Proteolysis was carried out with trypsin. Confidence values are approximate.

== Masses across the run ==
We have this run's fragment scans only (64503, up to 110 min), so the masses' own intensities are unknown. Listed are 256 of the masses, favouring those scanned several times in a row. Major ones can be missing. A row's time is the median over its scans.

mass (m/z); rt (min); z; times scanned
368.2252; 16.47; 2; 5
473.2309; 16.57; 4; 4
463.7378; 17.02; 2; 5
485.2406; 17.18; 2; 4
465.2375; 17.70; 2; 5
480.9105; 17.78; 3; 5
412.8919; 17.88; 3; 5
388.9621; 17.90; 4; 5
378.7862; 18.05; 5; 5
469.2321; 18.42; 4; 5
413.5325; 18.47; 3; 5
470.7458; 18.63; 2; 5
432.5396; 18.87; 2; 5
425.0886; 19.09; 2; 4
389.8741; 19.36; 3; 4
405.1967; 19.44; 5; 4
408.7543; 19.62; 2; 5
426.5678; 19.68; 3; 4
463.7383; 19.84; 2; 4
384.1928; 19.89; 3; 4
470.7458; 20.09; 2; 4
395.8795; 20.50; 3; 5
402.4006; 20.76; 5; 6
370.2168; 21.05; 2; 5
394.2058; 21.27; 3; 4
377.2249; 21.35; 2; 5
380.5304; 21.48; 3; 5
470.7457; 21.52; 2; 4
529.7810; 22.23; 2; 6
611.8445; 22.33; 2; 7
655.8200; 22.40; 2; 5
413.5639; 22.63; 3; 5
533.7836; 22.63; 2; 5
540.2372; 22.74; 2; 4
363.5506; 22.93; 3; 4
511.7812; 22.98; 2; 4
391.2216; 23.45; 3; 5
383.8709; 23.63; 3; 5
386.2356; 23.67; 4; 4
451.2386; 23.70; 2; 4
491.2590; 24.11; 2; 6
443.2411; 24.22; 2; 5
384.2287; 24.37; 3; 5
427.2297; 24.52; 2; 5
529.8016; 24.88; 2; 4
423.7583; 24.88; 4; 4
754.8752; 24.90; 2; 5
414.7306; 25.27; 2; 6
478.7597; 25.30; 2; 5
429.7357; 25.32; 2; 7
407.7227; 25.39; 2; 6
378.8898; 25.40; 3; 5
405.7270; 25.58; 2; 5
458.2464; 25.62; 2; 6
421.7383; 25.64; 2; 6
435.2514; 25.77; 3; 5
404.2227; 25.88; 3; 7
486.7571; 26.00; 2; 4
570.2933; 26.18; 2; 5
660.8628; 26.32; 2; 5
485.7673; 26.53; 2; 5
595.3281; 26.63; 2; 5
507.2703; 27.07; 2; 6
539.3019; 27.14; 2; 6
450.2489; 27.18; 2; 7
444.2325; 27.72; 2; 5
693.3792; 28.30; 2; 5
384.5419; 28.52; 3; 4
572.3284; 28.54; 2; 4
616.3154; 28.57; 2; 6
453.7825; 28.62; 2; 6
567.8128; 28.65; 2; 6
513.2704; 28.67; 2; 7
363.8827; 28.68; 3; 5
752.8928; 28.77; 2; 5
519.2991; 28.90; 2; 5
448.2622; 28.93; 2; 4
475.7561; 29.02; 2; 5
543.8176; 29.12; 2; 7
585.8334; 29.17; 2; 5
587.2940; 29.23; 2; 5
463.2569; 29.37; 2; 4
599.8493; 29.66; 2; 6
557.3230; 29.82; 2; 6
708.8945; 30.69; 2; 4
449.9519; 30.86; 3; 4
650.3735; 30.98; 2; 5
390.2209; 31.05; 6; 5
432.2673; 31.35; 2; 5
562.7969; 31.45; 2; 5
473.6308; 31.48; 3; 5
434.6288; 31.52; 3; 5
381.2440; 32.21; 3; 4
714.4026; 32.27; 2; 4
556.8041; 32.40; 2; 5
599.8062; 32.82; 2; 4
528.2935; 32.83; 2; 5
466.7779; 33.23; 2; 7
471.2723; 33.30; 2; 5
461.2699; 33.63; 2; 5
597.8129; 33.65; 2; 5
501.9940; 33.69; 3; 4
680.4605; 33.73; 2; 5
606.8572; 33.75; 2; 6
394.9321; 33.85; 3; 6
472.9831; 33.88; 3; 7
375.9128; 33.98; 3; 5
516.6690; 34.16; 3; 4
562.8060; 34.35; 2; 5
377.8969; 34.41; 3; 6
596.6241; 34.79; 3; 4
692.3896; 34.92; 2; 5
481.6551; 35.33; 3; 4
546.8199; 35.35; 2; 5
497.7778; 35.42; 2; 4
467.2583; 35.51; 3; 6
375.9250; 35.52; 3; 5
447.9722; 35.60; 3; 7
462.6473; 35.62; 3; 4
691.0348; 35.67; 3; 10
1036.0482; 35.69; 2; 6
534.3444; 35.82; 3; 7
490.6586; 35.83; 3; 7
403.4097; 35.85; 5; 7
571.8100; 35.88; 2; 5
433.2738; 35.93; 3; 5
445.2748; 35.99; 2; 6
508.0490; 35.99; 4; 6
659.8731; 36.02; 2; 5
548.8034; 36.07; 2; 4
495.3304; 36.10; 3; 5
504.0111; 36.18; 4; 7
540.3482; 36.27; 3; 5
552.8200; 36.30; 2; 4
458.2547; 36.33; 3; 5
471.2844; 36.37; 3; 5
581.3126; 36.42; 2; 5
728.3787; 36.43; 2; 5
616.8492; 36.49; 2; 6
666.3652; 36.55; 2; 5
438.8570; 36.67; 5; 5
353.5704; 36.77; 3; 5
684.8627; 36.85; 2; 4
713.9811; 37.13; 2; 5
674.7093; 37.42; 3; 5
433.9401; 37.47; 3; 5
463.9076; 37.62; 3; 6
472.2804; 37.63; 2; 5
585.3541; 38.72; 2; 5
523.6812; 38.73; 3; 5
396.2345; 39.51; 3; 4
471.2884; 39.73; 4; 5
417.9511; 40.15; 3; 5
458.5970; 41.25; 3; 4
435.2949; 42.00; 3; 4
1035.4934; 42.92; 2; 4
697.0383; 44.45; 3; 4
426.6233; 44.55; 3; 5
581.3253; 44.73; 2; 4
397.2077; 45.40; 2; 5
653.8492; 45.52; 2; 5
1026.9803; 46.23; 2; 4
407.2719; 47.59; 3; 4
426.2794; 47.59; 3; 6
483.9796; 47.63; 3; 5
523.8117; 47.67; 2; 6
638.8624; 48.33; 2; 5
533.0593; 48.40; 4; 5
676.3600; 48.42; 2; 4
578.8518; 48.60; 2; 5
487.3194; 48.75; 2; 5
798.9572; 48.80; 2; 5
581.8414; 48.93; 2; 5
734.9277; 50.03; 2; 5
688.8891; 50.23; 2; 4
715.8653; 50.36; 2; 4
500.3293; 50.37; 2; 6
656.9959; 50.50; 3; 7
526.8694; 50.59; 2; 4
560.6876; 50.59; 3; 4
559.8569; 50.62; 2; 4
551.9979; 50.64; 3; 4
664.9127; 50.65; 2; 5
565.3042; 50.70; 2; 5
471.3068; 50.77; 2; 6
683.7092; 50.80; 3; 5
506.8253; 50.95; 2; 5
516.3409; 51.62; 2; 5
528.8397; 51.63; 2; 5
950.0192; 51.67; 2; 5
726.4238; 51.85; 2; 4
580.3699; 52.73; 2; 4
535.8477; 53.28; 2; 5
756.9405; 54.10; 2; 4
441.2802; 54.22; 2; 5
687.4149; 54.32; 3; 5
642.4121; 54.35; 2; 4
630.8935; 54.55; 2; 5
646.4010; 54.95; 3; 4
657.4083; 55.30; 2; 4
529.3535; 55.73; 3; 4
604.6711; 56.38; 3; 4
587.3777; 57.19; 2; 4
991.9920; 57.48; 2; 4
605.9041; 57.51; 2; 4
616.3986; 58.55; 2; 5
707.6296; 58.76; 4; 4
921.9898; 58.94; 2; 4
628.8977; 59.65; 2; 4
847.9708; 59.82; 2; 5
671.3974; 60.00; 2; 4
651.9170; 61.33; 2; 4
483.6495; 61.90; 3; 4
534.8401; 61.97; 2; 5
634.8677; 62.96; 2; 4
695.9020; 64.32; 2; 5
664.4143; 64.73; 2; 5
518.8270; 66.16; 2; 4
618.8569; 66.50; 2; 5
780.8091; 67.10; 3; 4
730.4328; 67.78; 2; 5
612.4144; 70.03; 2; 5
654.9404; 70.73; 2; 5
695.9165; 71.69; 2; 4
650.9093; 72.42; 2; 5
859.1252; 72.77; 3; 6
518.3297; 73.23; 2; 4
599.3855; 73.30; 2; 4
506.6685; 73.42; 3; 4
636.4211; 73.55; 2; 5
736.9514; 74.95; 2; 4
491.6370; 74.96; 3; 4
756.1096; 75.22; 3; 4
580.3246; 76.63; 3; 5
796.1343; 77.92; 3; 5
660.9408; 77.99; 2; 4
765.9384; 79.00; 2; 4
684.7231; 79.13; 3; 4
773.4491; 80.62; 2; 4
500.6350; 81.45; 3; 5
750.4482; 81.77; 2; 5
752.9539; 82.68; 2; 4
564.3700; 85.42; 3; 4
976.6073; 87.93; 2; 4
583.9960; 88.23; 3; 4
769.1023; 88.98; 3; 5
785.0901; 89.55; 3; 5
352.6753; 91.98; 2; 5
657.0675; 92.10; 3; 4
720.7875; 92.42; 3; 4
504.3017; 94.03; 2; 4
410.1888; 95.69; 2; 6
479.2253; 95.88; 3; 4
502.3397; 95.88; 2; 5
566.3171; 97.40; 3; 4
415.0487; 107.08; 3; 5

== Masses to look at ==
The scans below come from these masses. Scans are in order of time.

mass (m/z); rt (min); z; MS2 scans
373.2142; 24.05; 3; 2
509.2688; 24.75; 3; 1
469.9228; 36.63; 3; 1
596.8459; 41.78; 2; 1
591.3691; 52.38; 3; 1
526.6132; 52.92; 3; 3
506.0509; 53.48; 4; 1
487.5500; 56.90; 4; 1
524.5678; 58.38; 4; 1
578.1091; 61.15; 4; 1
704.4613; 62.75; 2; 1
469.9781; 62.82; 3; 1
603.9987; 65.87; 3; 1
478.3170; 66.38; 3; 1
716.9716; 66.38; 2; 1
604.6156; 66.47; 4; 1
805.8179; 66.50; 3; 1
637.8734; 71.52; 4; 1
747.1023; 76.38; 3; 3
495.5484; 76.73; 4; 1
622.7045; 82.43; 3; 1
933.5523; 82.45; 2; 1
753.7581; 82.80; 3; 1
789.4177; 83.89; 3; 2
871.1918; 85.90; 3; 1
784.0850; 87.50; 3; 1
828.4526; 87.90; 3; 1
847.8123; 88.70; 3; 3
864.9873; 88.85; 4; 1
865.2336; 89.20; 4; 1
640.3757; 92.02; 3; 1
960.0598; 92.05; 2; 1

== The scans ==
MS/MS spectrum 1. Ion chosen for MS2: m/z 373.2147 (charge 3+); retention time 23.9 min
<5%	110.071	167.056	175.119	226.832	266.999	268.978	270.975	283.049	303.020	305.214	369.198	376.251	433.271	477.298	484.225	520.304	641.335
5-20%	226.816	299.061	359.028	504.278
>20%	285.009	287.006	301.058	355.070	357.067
Annotated peaks: 175.119 y_1 +R; 504.278 y_4 +SIE; 641.335 y_5 +H; 376.251 b_1 +(+304.21)-A; 477.298 b_2 +T; 110.071 imm(H); 305.214 whole tag
Plausible peptides:
1) (+304.21)-ATHSIER | 90%

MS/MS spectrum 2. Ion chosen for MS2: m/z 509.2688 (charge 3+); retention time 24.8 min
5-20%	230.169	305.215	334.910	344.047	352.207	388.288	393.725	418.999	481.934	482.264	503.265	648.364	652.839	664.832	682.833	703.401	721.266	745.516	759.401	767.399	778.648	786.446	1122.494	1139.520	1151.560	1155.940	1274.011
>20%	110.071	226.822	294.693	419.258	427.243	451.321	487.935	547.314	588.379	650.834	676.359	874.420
Annotated peaks: 451.321 y_1 +K(+304.21); 588.379 y_2 +H; 294.693 y_2 2+; 703.401 y_3 +D; 352.207 y_3 2+; 419.258 b_1 +(+304.21)-N; 547.314 b_2 +Q; 676.359 b_3 +E; 786.446 y_4-CH4SO; 759.401 b_4-CH4SO; 874.420 b_5-CH4SO; 648.364 a_3; 487.935 parent-CH4SO 3+; 503.265 parent-H2O 3+; 110.071 imm(H); 305.215 whole tag
Plausible peptides:
1) (+304.21)-NQEM(+15.99)DHK(+304.21) | 99%

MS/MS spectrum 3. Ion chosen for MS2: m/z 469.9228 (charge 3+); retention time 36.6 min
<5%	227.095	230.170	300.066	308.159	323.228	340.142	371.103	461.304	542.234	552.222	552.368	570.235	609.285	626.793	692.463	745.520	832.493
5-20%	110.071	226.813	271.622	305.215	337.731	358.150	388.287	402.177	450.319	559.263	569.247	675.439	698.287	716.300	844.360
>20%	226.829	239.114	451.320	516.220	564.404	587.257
Annotated peaks: 451.320 y_1 +K(+304.21); 564.404 y_2 +L; 692.463 y_3 +Q; 239.114 b_2 +HT; 402.177 b_3 +Y; 516.220 b_4 +N; 587.257 b_5 +A; 716.300 b_6 +E; 844.360 b_7 +Q; 675.439 y_3-NH3; 569.247 b_5-H2O; 570.235 b_5-NH3; 698.287 b_6-H2O; 559.263 a_5; 110.071 imm(H); 305.215 whole tag
Plausible peptides:
1) HTYNAEQLK(+304.21) | 99%

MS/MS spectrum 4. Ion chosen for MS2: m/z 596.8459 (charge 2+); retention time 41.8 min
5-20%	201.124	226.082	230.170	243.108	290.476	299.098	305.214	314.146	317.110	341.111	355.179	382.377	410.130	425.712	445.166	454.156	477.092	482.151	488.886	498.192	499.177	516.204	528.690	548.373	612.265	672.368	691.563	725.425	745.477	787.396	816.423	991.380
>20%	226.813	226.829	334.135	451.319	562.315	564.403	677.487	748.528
Annotated peaks: 451.319 y_1 +K(+304.21); 564.403 y_2 +I; 677.487 y_3 +I; 748.528 y_4 +A; 317.110 b_3 +SDN; 445.166 b_4 +Q; 516.204 b_5 +A; 299.098 b_3-H2O; 498.192 b_5-H2O; 499.177 b_5-NH3; 612.265 b_6-NH3; 243.108 int. NQ; 314.146 int. NQA; 305.214 whole tag
Plausible peptides:
1) SDNQAIIK(+304.21) | 99%

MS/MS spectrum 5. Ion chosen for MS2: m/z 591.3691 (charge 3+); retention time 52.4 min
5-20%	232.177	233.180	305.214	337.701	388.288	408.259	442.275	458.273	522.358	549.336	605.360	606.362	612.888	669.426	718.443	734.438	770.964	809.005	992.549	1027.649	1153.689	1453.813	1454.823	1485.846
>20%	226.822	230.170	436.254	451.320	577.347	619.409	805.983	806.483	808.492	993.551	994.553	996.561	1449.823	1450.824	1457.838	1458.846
Annotated peaks: 451.320 y_1 +K(+304.21); 522.358 y_2 +A; 619.409 y_3 +P; 734.438 y_4 +D; 436.254 b_1 +(+304.21)-M; 549.336 b_2 +I; 606.362 b_3 +G; 1153.689 b_5 +K(+304.21)D; 577.347 b_5 2+; 408.259 a_1; 605.360 int. GK(+304.21)D; 718.443 int. IGK(+304.21)D; 305.214 whole tag
Plausible peptides:
1) (+304.21)-MIGK(+304.21)DPAK(+304.21) | 99%

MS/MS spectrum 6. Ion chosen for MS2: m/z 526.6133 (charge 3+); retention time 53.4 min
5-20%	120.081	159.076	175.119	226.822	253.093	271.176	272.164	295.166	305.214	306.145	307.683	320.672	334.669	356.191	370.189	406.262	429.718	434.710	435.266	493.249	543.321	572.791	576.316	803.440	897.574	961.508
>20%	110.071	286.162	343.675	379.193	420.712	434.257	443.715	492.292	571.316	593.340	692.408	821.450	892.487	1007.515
Annotated peaks: 175.119 y_1 +R; 435.266 y_3 +FI; 492.292 y_4 +G; 593.340 y_5 +T; 692.408 y_6 +V; 821.450 y_7 +E; 892.487 y_8 +A; 1007.515 y_9 +N(+0.98); 572.791 y_10 2+ +H; 434.257 b_1 +(+304.21)-E; 571.316 b_2 +H; 286.162 b_2 2+; 343.675 b_3 2+ +N(+0.98); 379.193 b_4 2+ +A; 443.715 b_5 2+ +E; 493.249 b_6 2+ +V; 271.176 y_2-NH3; 576.316 y_5-NH3; 803.440 y_7-H2O; 334.669 b_3-H2O 2+; 370.189 b_4-H2O 2+; 434.710 b_5-H2O 2+; 406.262 a_1; 543.321 a_2; 159.076 int. TG; 253.093 int. HN(+0.98); 306.145 int. TGF; 110.071 imm(H); 120.081 imm(F); 305.214 whole tag
Plausible peptides:
1) (+304.21)-EHN(+0.98)AEVTGFIR | 99%

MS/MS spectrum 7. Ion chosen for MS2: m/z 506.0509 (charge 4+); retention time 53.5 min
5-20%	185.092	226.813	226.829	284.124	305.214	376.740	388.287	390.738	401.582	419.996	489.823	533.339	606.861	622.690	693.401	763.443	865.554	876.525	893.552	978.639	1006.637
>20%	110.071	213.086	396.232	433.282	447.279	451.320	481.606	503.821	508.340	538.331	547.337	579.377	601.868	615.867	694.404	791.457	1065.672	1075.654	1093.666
Annotated peaks: 451.320 y_1 +K(+304.21); 508.340 y_2 +G; 579.377 y_3 +A; 694.404 y_4 +D; 791.457 y_5 +P; 396.232 y_5 2+; 390.738 b_4 2+; 893.552 b_5 +I; 447.279 b_5 2+; 1006.637 b_6 +I; 503.821 b_6 2+; 1093.666 b_7 +S; 547.337 b_7 2+; 615.867 b_8 2+ +H; 481.606 b_10 3+ +PD; 763.443 b_4-NH3; 876.525 b_5-NH3; 1075.654 b_7-H2O; 538.331 b_7-H2O 2+; 606.861 b_8-H2O 2+; 865.554 a_5; 978.639 a_6; 1065.672 a_7; 185.092 int. PD-CO; 213.086 int. PD; 284.124 int. PDA; 110.071 imm(H); 305.214 whole tag
Plausible peptides:
1) (+304.21)-RTFAIISHPDAGK(+304.21) | 99%

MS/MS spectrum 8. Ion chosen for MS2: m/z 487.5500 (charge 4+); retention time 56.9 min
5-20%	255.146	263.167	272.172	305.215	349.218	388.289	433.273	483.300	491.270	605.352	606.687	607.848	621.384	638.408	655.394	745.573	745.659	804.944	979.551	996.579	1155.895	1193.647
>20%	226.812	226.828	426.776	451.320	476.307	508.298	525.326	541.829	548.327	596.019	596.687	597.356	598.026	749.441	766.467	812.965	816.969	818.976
Annotated peaks: 272.172 y_2 +PR; 525.326 y_4 +PR; 263.167 y_4 2+; 638.408 y_5 +I; 766.467 y_6 +Q; 433.273 y_7 2+ +V; 996.579 y_8 +M; 548.327 y_9 2+ +V; 426.776 b_2 2+ +(+304.21)-K(+304.21)D; 476.307 b_3 2+ +V; 541.829 b_4 2+ +M; 655.394 b_6 2+ +VQ; 255.146 y_2-NH3; 508.298 y_4-NH3; 621.384 y_5-NH3; 749.441 y_6-NH3; 979.551 y_8-NH3; 1193.647 y_10-NH3; 305.215 whole tag
Plausible peptides:
1) (+304.21)-K(+304.21)DVMVQIPRPR | 99%

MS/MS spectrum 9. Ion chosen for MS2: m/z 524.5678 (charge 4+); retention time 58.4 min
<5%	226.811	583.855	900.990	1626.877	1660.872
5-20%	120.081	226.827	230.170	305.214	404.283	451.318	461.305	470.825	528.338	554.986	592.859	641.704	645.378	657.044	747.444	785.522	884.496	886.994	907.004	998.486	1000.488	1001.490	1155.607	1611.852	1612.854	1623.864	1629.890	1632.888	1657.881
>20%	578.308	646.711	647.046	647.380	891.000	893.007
Annotated peaks: 451.318 y_1 +K(+304.21); 470.825 y_3 2+ +GK(+304.21); 528.338 y_4 2+ +D; 592.859 y_5 2+ +E; 404.283 b_1 +(+304.21)-V; 461.305 b_2 +G; 1155.607 b_7; 578.308 b_7 2+; 583.855 y_5-H2O 2+; 747.444 b_4-NH3; 120.081 imm(F); 305.214 whole tag
Plausible peptides:
1) (+304.21)-VGFRFEDGK(+304.21)K(+304.21) | 99%

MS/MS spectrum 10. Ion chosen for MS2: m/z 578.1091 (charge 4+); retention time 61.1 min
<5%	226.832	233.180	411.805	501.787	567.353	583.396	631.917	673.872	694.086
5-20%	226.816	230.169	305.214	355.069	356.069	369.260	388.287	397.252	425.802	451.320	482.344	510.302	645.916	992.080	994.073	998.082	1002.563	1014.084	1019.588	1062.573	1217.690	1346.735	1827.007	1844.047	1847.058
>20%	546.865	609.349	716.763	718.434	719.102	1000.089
Annotated peaks: 397.252 y_3 2+ +WK(+304.21)R; 1019.588 y_5 +PE; 510.302 y_5 2+; 1217.690 y_7 +PT; 609.349 y_7 2+; 1346.735 y_8 +E; 673.872 y_8 2+; 369.260 b_1 2+ +(+304.21)-K(+304.21); 425.802 b_2 2+ +L; 482.344 b_3 2+ +I; 546.865 b_4 2+ +E; 645.916 b_6 2+ +PT; 1002.563 y_5-NH3; 501.787 y_5-NH3 2+; 305.214 whole tag
Plausible peptides:
1) (+304.21)-K(+304.21)LIEPTPEWK(+304.21)R | 99%

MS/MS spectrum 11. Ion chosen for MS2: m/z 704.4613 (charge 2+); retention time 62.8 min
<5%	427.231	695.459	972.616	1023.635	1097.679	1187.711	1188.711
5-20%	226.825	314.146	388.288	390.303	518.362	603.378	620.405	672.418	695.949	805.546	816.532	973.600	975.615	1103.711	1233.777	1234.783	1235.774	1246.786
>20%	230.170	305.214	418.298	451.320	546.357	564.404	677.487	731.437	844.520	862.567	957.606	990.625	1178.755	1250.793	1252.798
Annotated peaks: 451.320 y_1 +K(+304.21); 564.404 y_2 +L; 677.487 y_3 +I; 805.546 y_4 +Q; 862.567 y_5 +G; 990.625 y_6 +Q; 418.298 b_1 +(+304.21)-L; 546.357 b_2 +Q; 603.378 b_3 +G; 731.437 b_4 +Q; 844.520 b_5 +I; 957.606 b_6 +L; 973.600 y_6-NH3; 390.303 a_1; 518.362 a_2; 695.459 parent-H2O 2+; 695.949 parent-NH3 2+; 314.146 int. QGQ; 427.231 int. QGQI; 305.214 whole tag
Plausible peptides:
1) (+304.21)-LQGQILK(+304.21) | 99%

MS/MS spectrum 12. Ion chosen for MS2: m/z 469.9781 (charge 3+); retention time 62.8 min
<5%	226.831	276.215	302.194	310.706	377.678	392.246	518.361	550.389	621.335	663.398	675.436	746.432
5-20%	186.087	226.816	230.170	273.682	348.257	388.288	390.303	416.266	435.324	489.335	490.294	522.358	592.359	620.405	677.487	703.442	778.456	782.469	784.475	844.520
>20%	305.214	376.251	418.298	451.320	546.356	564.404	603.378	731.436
The same neutral mass as scan 11, at another charge and at about the same time. Shared peaks include that scan's b_1, b_2, b_3, b_4, b_5, y_1, y_2 and y_3.
Annotated peaks: 451.320 y_1 +K(+304.21); 564.404 y_2 +L; 677.487 y_3 +I; 418.298 b_1 +(+304.21)-L; 546.356 b_2 +Q; 603.378 b_3 +G; 731.436 b_4 +Q; 844.520 b_5 +I; 390.303 a_1; 518.361 a_2; 703.442 a_4; 186.087 int. QG; 305.214 whole tag
Plausible peptides:
1) (+304.21)-LQGQILK(+304.21) | 99%

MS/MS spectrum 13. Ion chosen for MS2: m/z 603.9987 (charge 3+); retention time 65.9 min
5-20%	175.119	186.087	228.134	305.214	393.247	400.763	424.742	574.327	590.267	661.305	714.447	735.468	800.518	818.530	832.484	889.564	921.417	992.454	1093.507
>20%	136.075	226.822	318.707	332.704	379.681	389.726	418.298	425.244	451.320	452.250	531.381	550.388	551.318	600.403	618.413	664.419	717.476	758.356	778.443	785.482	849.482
Annotated peaks: 175.119 y_1 +R; 590.267 y_4 +HYD; 661.305 y_5 +A; 758.356 y_6 +P; 379.681 y_6 2+; 921.417 y_7 +Y; 992.454 y_8 +A; 1093.507 y_9 +T; 418.298 b_1 +(+304.21)-I; 531.381 b_2 +L; 618.413 b_3 +S; 717.476 b_4 +V; 818.530 b_5 +T; 889.564 b_6 +A; 600.403 b_3-H2O; 800.518 b_5-H2O; 136.075 imm(Y); 305.214 whole tag
Plausible peptides:
1) (+304.21)-ILSVTAYPAHYDR | 99%

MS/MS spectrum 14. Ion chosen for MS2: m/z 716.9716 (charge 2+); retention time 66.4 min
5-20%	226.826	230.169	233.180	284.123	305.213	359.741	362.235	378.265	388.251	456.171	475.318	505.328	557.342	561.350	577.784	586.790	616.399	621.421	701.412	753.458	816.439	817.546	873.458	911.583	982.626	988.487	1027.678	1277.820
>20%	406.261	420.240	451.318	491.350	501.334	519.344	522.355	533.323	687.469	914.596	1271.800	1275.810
Annotated peaks: 451.318 y_1 +K(+304.21); 522.355 y_2 +A; 621.421 y_3 +V; 359.741 y_4 2+ +P; 817.546 y_5 +V; 914.596 y_6 +P; 1027.678 y_7 +I; 406.261 b_1 +(+304.21)-T; 519.344 b_2 +I; 616.399 b_3 +P; 911.583 b_6 +VPV; 982.626 b_7 +A; 505.328 y_2-NH3; 501.334 b_2-H2O; 378.265 a_1; 491.350 a_2; 305.213 whole tag
Plausible peptides:
1) (+304.21)-TIPVPVAK(+304.21) | 99%

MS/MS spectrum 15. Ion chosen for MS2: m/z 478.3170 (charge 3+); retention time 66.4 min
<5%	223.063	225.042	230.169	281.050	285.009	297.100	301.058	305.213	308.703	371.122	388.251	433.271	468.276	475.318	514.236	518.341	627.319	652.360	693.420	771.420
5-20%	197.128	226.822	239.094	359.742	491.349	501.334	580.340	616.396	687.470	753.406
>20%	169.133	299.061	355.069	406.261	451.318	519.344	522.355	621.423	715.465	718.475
Same neutral mass as scan 14, at another charge and at about the same time. Shared peaks include scan 14's b_1, b_2, b_3, y_1, y_2, y_3 and y_4 2+.
Annotated peaks: 451.318 y_1 +K(+304.21); 522.355 y_2 +A; 621.423 y_3 +V; 718.475 y_4 +P; 359.742 y_4 2+; 406.261 b_1 +(+304.21)-T; 519.344 b_2 +I; 616.396 b_3 +P; 715.465 b_4 +V; 501.334 b_2-H2O; 491.349 a_2; 687.470 a_4; 169.133 int. PV-CO; 197.128 int. PV; 305.213 whole tag
Plausible peptides:
1) (+304.21)-TIPVPVAK(+304.21) | 99%

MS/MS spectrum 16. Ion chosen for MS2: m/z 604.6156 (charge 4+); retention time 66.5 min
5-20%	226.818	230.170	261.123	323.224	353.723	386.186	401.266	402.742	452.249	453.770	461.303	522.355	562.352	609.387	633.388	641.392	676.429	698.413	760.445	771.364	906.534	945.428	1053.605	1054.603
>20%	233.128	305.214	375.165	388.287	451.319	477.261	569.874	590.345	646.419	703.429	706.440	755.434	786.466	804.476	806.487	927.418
Annotated peaks: 451.319 y_1 +K(+304.21); 522.355 y_2 +A; 609.387 y_3 +S; 706.440 y_4 +P; 353.723 y_4 2+; 569.874 y_5 2+ +K(+304.21); 676.429 y_7 2+ +NV; 806.487 y_9 2+ +PY; 477.261 b_2 +(+304.21)-GD; 590.345 b_3 +I; 703.429 b_4 +L; 804.476 b_5 +T; 786.466 b_5-H2O; 562.352 a_3; 233.128 int. PY-CO; 261.123 int. PY; 375.165 int. PYN; 646.419 int. NVK(+304.21); 906.534 int. PYNVK(+304.21); 305.214 whole tag
Plausible peptides:
1) (+304.21)-GDILTPYNVK(+304.21)PSAK(+304.21) | 99%

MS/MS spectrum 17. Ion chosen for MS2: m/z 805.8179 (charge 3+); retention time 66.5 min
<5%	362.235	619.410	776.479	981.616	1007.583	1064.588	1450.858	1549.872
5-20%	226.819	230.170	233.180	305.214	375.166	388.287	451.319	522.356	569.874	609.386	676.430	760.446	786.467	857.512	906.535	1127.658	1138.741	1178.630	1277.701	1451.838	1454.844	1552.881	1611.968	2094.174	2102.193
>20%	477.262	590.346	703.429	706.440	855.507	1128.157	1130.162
The same neutral mass as scan 16, in a different charge state and at about the same time. The peaks in common include that scan's b_3, b_4, y_1, y_2, y_3, y_4, y_5 2+ and y_7 2+.
Annotated peaks: 451.319 y_1 +K(+304.21); 522.356 y_2 +A; 609.386 y_3 +S; 706.440 y_4 +P; 1138.741 y_5 +K(+304.21); 569.874 y_5 2+; 619.410 y_6 2+ +V; 676.430 y_7 2+ +N; 1611.968 y_9 +PY; 362.235 b_1 +(+304.21)-G; 477.262 b_2 +D; 590.346 b_3 +I; 703.429 b_4 +L; 1064.588 b_7 +TPY; 1178.630 b_8 +N; 1277.701 b_9 +V; 855.507 b_10 2+ +K(+304.21); 786.467 b_5-H2O; 375.166 int. PYN; 906.535 int. PYNVK(+304.21); 305.214 whole tag
Plausible peptides:
1) (+304.21)-GDILTPYNVK(+304.21)PSAK(+304.21) | 99%

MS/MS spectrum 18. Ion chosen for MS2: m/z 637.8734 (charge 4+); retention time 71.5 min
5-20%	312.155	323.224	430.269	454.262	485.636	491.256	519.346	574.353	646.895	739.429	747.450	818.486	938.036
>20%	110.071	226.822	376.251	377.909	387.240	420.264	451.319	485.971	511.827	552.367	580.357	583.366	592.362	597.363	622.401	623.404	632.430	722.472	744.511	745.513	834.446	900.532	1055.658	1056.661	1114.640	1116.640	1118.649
Annotated peaks: 491.256 y_5; 834.446 y_8 +PFV; 511.827 b_4 2+; 580.357 b_5 2+ +H; 387.240 b_5 3+; 420.264 b_6 3+ +V; 1114.640 b_15-H2O 2+; 110.071 imm(H)
Plausible peptides:
1) (+304.21)-LK(+304.21)DGHVITIEPFVSTGAR | 90%

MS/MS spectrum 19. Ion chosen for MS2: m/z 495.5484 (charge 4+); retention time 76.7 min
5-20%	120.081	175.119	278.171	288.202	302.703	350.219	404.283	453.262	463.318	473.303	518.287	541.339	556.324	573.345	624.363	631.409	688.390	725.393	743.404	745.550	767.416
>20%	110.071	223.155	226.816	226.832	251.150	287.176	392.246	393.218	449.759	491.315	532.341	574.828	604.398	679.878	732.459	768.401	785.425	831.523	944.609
Annotated peaks: 175.119 y_1 +R; 288.202 y_2 +L; 573.345 y_4 +ER; 287.176 y_4 2+; 785.425 y_6 +PD; 393.218 y_6 2+; 449.759 y_7 2+ +I; 518.287 y_8 2+ +H; 574.828 y_9 2+ +L; 624.363 y_10 2+ +V; 688.390 y_11 2+ +Q; 392.246 b_1 +(+304.21)-S; 491.315 b_2 +V; 604.398 b_3 +L; 732.459 b_4 +Q; 831.523 b_5 +V; 944.609 b_6 +L; 541.339 b_7 2+ +H; 556.324 y_4-NH3; 278.171 y_4-H2O 2+; 767.416 y_6-H2O; 768.401 y_6-NH3; 679.878 y_11-NH3 2+; 473.303 b_2-H2O; 463.318 a_2; 223.155 int. LH-CO; 251.150 int. LH; 350.219 int. VLH; 110.071 imm(H)
Plausible peptides:
1) (+304.21)-SVLQVLHIPDERLR | 99%

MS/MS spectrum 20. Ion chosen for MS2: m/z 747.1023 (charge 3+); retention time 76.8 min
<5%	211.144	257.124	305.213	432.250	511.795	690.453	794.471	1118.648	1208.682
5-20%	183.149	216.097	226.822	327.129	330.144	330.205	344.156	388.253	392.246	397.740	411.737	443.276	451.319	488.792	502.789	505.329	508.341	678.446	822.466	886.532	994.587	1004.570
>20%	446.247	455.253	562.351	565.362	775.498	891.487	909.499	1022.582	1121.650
Annotated peaks: 451.319 y_1 +K(+304.21); 508.341 y_2 +G; 565.362 y_3 +G; 678.446 y_4 +L; 775.498 y_5 +P; 388.253 y_5 2+; 1118.648 y_8 +SQQ; 392.246 b_1 +(+304.21)-S; 505.329 b_2 +I; 562.351 b_3 +G; 822.466 b_5 +PY; 909.499 b_6 +S; 1022.582 b_7 +L; 1121.650 b_8 +V; 1208.682 b_9 +S; 886.532 y_6-NH3; 891.487 b_6-H2O; 1004.570 b_7-H2O; 794.471 a_5; 994.587 a_7; 183.149 int. PL-CO; 211.144 int. PL; 216.097 int. SQ; 257.124 int. QQ; 344.156 int. SQQ; 305.213 whole tag
Plausible peptides:
1) (+304.21)-SIGPYSLVSQQPLGGK(+304.21) | 99%

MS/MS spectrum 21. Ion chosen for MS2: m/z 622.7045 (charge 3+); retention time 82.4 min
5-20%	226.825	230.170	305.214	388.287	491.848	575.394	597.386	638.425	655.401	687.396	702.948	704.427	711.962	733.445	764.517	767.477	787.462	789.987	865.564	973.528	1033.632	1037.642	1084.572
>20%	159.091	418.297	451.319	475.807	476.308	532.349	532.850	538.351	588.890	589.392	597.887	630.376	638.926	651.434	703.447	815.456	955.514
Annotated peaks: 451.319 y_1 +K(+304.21); 538.351 y_2 +S; 651.434 y_3 +I; 764.517 y_4 +L; 865.564 y_5 +T; 418.297 b_1 +(+304.21)-L; 630.376 b_3 +PD; 687.396 b_4 +G; 815.456 b_5 +Q; 1033.632 y_6-H2O; 1084.572 b_7-H2O; 787.462 a_5; 159.091 imm(W); 305.214 whole tag
Plausible peptides:
1) (+304.21)-LPDGQWTLISK(+304.21) | 99%

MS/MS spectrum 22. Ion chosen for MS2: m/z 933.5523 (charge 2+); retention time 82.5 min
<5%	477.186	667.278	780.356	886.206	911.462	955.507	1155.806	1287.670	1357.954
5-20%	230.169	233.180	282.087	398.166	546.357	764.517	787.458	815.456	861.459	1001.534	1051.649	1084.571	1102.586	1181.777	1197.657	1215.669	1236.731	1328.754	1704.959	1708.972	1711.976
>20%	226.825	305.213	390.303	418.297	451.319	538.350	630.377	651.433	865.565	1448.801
Same neutral mass as scan 21, in a different charge state and at about the same time. The peaks in common include scan 21's b_1, b_3, b_5, y_1, y_2, y_3, y_4 and y_5.
Annotated peaks: 451.319 y_1 +K(+304.21); 538.350 y_2 +S; 651.433 y_3 +I; 764.517 y_4 +L; 865.565 y_5 +T; 1051.649 y_6 +W; 1236.731 y_8 +GQ; 1448.801 y_10 +PD; 418.297 b_1 +(+304.21)-L; 630.377 b_3 +PD; 815.456 b_5 +GQ; 1001.534 b_6 +W; 1102.586 b_7 +T; 1215.669 b_8 +L; 1328.754 b_9 +I; 1084.571 b_7-H2O; 1197.657 b_8-H2O; 390.303 a_1; 787.458 a_5; 398.166 int. PDGQ; 305.213 whole tag
Plausible peptides:
1) (+304.21)-LPDGQWTLISK(+304.21) | 99%

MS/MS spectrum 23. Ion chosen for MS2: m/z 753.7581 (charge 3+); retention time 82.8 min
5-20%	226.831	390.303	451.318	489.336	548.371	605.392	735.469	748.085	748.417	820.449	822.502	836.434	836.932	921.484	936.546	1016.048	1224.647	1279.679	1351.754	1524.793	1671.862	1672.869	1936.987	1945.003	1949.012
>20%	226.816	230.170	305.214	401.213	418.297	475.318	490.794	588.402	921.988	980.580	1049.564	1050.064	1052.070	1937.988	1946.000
Annotated peaks: 401.213 y_3 +PER; 980.580 y_5 +FK(+304.21); 490.794 y_5 2+; 1224.647 y_7 +ED; 1524.793 y_10 +SNV; 1671.862 y_11 +F; 836.434 y_11 2+; 921.484 y_13 2+ +GI; 418.297 b_1 +(+304.21)-L; 475.318 b_2 +G; 588.402 b_3 +I; 735.469 b_4 +F; 822.502 b_5 +S; 936.546 b_6 +N; 1279.679 b_9 +VED; 390.303 a_1; 748.085 parent-NH3 3+; 305.214 whole tag; 748.417 parent-NH3 3+ 13C; 836.932 y_11 2+ 13C; 921.988 y_13 2+ 13C; 1672.869 y_11 13C
Plausible peptides:
1) (+304.21)-LGIFSNVEDFK(+304.21)PER | 99%

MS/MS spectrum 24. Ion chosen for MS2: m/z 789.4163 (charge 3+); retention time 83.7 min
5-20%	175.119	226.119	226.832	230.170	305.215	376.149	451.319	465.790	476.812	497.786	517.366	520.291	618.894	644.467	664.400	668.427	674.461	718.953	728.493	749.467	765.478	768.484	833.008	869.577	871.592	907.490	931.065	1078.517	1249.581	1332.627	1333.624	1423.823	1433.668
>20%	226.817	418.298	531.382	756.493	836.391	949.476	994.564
Annotated peaks: 175.119 y_1 +R; 520.291 y_4 +MLT; 836.391 y_7 +SND; 949.476 y_8 +L; 1078.517 y_9 +E; 1249.581 y_11 +GN; 418.298 b_1 +(+304.21)-L; 531.382 b_2 +L; 756.493 b_4 +PQ; 869.577 b_5 +I; 1332.627 y_12-CH4SO; 1433.668 y_13-CH4SO; 728.493 a_4; 226.119 int. PQ; 305.215 whole tag; 1333.624 y_12-CH4SO 13C
Plausible peptides:
1) (+304.21)-LLPQITM(+15.99)GNELSNDMLTR | 99%

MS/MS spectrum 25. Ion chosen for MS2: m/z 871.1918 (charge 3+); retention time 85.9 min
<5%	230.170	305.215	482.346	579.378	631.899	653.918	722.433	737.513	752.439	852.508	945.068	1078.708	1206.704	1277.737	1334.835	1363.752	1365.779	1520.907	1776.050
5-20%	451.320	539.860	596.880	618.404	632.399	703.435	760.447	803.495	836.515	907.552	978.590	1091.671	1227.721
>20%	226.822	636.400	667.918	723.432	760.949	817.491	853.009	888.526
Annotated peaks: 451.320 y_1 +K(+304.21); 579.378 y_2 +Q; 636.400 y_3 +G; 723.432 y_4 +S; 836.515 y_5 +I; 907.552 y_6 +A; 978.590 y_7 +A; 1091.671 y_8 +L; 1206.704 y_9 +D; 1277.737 y_10 +A; 737.513 b_1 +(+304.21)-K(+304.21); 482.346 b_3 2+ +LL; 1078.708 b_4 +D; 539.860 b_4 2+; 596.880 b_5 2+ +N; 632.399 b_6 2+ +A; 1334.835 b_7 +A; 667.918 b_7 2+; 703.435 b_8 2+ +A; 760.949 b_9 2+ +D; 817.491 b_10 2+ +L; 853.009 b_11 2+ +A; 1776.050 b_12 +A; 888.526 b_12 2+; 945.068 b_13 2+ +I; 752.439 b_9-NH3 2+; 305.215 whole tag
Plausible peptides:
1) (+304.21)-K(+304.21)LLDNAAADLAAISGQK(+304.21) | 99%

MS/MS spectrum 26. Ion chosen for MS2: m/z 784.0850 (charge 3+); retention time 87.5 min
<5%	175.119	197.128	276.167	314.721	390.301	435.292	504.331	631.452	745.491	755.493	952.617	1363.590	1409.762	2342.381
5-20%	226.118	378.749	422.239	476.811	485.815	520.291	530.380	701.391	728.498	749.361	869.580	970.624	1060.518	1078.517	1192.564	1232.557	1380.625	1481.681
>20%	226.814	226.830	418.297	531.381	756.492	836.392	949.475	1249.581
Relative to scan 24, this peptide measures about 15.99 Da lighter. Shared peaks include scan 24's b_4, b_5, y_1, y_4, y_7, y_8, y_9 and y_11.
Annotated peaks: 175.119 y_1 +R; 276.167 y_2 +T; 520.291 y_4 +ML; 749.361 y_6 +ND; 836.392 y_7 +S; 949.475 y_8 +L; 1078.517 y_9 +E; 1192.564 y_10 +N; 1249.581 y_11 +G; 1380.625 y_12 +M; 1481.681 y_13 +T; 418.297 b_1 +(+304.21)-L; 531.381 b_2 +L; 756.492 b_4 +PQ; 869.580 b_5 +I; 970.624 b_6 +T; 1060.518 y_9-H2O; 1232.557 y_11-NH3; 1363.590 y_12-NH3; 952.617 b_6-H2O; 390.301 a_1; 728.498 a_4; 226.118 int. PQ
Plausible peptides:
1) (+304.21)-LLPQITMGNELSNDMLTR | 99%

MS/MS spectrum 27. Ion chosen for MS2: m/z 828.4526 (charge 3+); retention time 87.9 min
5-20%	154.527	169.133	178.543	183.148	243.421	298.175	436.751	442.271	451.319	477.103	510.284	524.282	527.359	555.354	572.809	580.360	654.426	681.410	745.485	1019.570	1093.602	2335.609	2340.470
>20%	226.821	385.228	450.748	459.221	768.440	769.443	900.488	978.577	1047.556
Annotated peaks: 451.319 y_1 +K(+304.21); 580.360 y_2 +E; 681.410 y_3 +T; 768.440 y_4 +S; 978.577 y_6 +PI; 1093.602 y_7 +D; 442.271 b_1 +(+304.21)-H; 555.354 b_2 +I; 654.426 b_3 +V; 769.443 b_4 +D; 385.228 b_4 2+; 900.488 b_5 +M; 450.748 b_5 2+; 1047.556 b_6 +F; 524.282 b_6 2+; 572.809 b_7 2+ +P; 527.359 a_2; 298.175 int. PIS; 459.221 int. PVFD
Plausible peptides:
1) (+304.21)-HIVDMFPVFDPISTEK(+304.21) | 99%

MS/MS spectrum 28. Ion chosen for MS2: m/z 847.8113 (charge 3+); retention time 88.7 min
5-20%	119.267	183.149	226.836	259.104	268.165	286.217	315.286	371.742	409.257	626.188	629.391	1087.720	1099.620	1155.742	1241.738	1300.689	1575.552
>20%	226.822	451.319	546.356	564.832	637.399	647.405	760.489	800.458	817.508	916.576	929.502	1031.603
Annotated peaks: 451.319 y_1 +K(+304.21); 637.399 y_2 +W; 800.458 y_3 +Y; 929.502 y_4 +E; 1099.620 y_6 +GI; 1300.689 y_9 +GGS; 546.356 b_3 +(+304.21)-AGL; 647.405 b_4 +T; 760.489 b_5 +L; 817.508 b_6 +G; 916.576 b_7 +V; 1031.603 b_8 +D; 1241.738 b_10 +PL; 629.391 b_4-H2O; 259.104 int. GGSG; 268.165 int. PLG
Plausible peptides:
1) (+304.21)-AGLTLGVDPLGGSGIEYWK(+304.21) | 99%

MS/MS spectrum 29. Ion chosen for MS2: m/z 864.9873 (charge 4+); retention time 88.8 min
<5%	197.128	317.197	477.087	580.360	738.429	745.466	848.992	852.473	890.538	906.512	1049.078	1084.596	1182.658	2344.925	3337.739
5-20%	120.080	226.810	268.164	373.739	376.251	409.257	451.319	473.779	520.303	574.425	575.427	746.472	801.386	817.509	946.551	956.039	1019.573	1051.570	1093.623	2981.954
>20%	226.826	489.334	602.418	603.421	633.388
Annotated peaks: 451.319 y_1 +K(+304.21); 580.360 y_2 +E; 738.429 y_4 +GT; 852.473 y_5 +N; 1051.570 y_7 +QA; 848.992 y_10 2+ +K(+304.21)NV; 906.512 y_11 2+ +D; 956.039 y_12 2+ +V; 1049.078 y_13 2+ +W; 1084.596 y_14 2+ +A; 1182.658 y_16 2+ +PV; 520.303 b_2 +(+304.21)-TN; 633.388 b_3 +I; 746.472 b_4 +L; 817.509 b_5 +A; 946.551 b_6 +E; 1093.623 b_7 +F; 268.164 int. PVA; 120.080 imm(F)
Plausible peptides:
1) (+304.21)-TNILAEFPVAWVDK(+304.21)NVQANGTEK(+304.21) | 99%

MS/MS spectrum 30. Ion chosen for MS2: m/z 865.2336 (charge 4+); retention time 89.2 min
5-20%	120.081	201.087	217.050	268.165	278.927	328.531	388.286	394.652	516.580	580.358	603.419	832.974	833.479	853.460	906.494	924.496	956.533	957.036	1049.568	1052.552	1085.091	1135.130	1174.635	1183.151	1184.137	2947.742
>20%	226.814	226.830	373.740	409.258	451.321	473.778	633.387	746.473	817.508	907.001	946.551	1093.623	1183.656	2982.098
Compared with scan 29, this peptide measures about 0.99 Da heavier. Recurring here: that scan's b_3, b_4, b_5, b_6, b_7, y_1 and y_2. Shifted by that mass, divided by the ion's charge: scan 29's y_5 to 853.460, y_7 to 1052.552, y_11 2+ to 907.001, y_12 2+ to 956.533, y_13 2+ to 1049.568.
Annotated peaks: 451.321 y_1 +K(+304.21); 580.358 y_2 +E; 853.460 y_5 +N(+0.98)GT; 924.496 y_6 +A; 1052.552 y_7 +Q; 907.001 y_11 2+; 956.533 y_12 2+ +V; 1049.568 y_13 2+ +W; 1085.091 y_14 2+ +A; 1183.151 y_16 2+ +PV; 633.387 b_3 +(+304.21)-TNI; 746.473 b_4 +L; 817.508 b_5 +A; 946.551 b_6 +E; 1093.623 b_7 +F; 1174.635 y_16-NH3 2+; 201.087 int. AE; 268.165 int. PVA; 833.479 int. WVDK(+304.21); 120.081 imm(F); 957.036 y_12 2+ 13C; 1183.656 y_16 2+ 13C
Plausible peptides:
1) (+304.21)-TNILAEFPVAWVDK(+304.21)NVQAN(+0.98)GTEK(+304.21) | 95%

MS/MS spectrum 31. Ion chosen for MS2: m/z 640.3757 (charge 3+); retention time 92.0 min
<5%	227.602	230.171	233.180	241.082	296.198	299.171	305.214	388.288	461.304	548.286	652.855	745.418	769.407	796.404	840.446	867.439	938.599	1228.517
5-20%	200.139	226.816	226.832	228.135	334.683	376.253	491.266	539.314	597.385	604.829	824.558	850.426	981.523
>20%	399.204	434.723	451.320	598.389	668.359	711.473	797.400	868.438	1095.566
Annotated peaks: 451.320 y_1 +K(+304.21); 598.389 y_2 +F; 711.473 y_3 +L; 824.558 y_4 +L; 938.599 y_5 +N; 376.253 b_1 +(+304.21)-A; 539.314 b_2 +Y; 668.359 b_3 +E; 797.400 b_4 +E; 868.438 b_5 +A; 981.523 b_6 +L; 1095.566 b_7 +N; 850.426 b_5-H2O; 769.407 a_4; 840.446 a_5; 200.139 int. LN-CO; 228.135 int. LN; 299.171 int. ALN; 305.214 whole tag
Plausible peptides:
1) (+304.21)-AYEEALNLLFK(+304.21) | 99%

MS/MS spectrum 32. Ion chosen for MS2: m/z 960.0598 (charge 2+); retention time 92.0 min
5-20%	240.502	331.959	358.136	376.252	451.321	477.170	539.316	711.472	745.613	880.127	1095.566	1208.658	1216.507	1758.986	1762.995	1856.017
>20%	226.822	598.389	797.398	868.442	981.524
The same neutral mass as scan 31, in a different charge state and at about the same time. Shared peaks include scan 31's b_2, b_4, b_5, b_6, b_7, y_1, y_2 and y_3.
Annotated peaks: 451.321 y_1 +K(+304.21); 598.389 y_2 +F; 711.472 y_3 +L; 376.252 b_1 +(+304.21)-A; 539.316 b_2 +Y; 797.398 b_4 +EE; 868.442 b_5 +A; 981.524 b_6 +L; 1095.566 b_7 +N; 1208.658 b_8 +L
Plausible peptides:
1) (+304.21)-AYEEALNLLFK(+304.21) | 99%

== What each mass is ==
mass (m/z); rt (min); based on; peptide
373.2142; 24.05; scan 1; (+304.21)-ATHSIER
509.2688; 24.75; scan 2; (+304.21)-NQEM(+15.99)DHK(+304.21)
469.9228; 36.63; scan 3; HTYNAEQLK(+304.21)
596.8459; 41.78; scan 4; SDNQAIIK(+304.21)
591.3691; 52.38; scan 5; (+304.21)-MIGK(+304.21)DPAK(+304.21)
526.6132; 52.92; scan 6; (+304.21)-EHN(+0.98)AEVTGFIR
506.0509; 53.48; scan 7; (+304.21)-RTFAIISHPDAGK(+304.21)
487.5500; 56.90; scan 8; (+304.21)-K(+304.21)DVMVQIPRPR
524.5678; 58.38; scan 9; (+304.21)-VGFRFEDGK(+304.21)K(+304.21)
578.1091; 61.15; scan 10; (+304.21)-K(+304.21)LIEPTPEWK(+304.21)R
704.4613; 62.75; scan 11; (+304.21)-LQGQILK(+304.21)
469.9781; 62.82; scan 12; (+304.21)-LQGQILK(+304.21)
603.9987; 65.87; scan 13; (+304.21)-ILSVTAYPAHYDR
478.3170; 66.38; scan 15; (+304.21)-TIPVPVAK(+304.21)
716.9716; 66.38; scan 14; (+304.21)-TIPVPVAK(+304.21)
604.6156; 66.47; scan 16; (+304.21)-GDILTPYNVK(+304.21)PSAK(+304.21)
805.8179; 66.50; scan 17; (+304.21)-GDILTPYNVK(+304.21)PSAK(+304.21)
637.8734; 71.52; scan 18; (+304.21)-LK(+304.21)DGHVITIEPFVSTGAR
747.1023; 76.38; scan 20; (+304.21)-SIGPYSLVSQQPLGGK(+304.21)
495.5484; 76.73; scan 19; (+304.21)-SVLQVLHIPDERLR
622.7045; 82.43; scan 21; (+304.21)-LPDGQWTLISK(+304.21)
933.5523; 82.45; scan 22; (+304.21)-LPDGQWTLISK(+304.21)
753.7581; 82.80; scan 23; (+304.21)-LGIFSNVEDFK(+304.21)PER
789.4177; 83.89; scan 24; (+304.21)-LLPQITM(+15.99)GNELSNDMLTR
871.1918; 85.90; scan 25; (+304.21)-K(+304.21)LLDNAAADLAAISGQK(+304.21)
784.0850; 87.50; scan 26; (+304.21)-LLPQITMGNELSNDMLTR
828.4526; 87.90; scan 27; (+304.21)-HIVDMFPVFDPISTEK(+304.21)
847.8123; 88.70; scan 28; (+304.21)-AGLTLGVDPLGGSGIEYWK(+304.21)
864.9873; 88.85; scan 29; (+304.21)-TNILAEFPVAWVDK(+304.21)NVQANGTEK(+304.21)
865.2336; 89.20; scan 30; (+304.21)-TNILAEFPVAWVDK(+304.21)NVQAN(+0.98)GTEK(+304.21)
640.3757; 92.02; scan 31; (+304.21)-AYEEALNLLFK(+304.21)
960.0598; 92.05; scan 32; (+304.21)-AYEEALNLLFK(+304.21)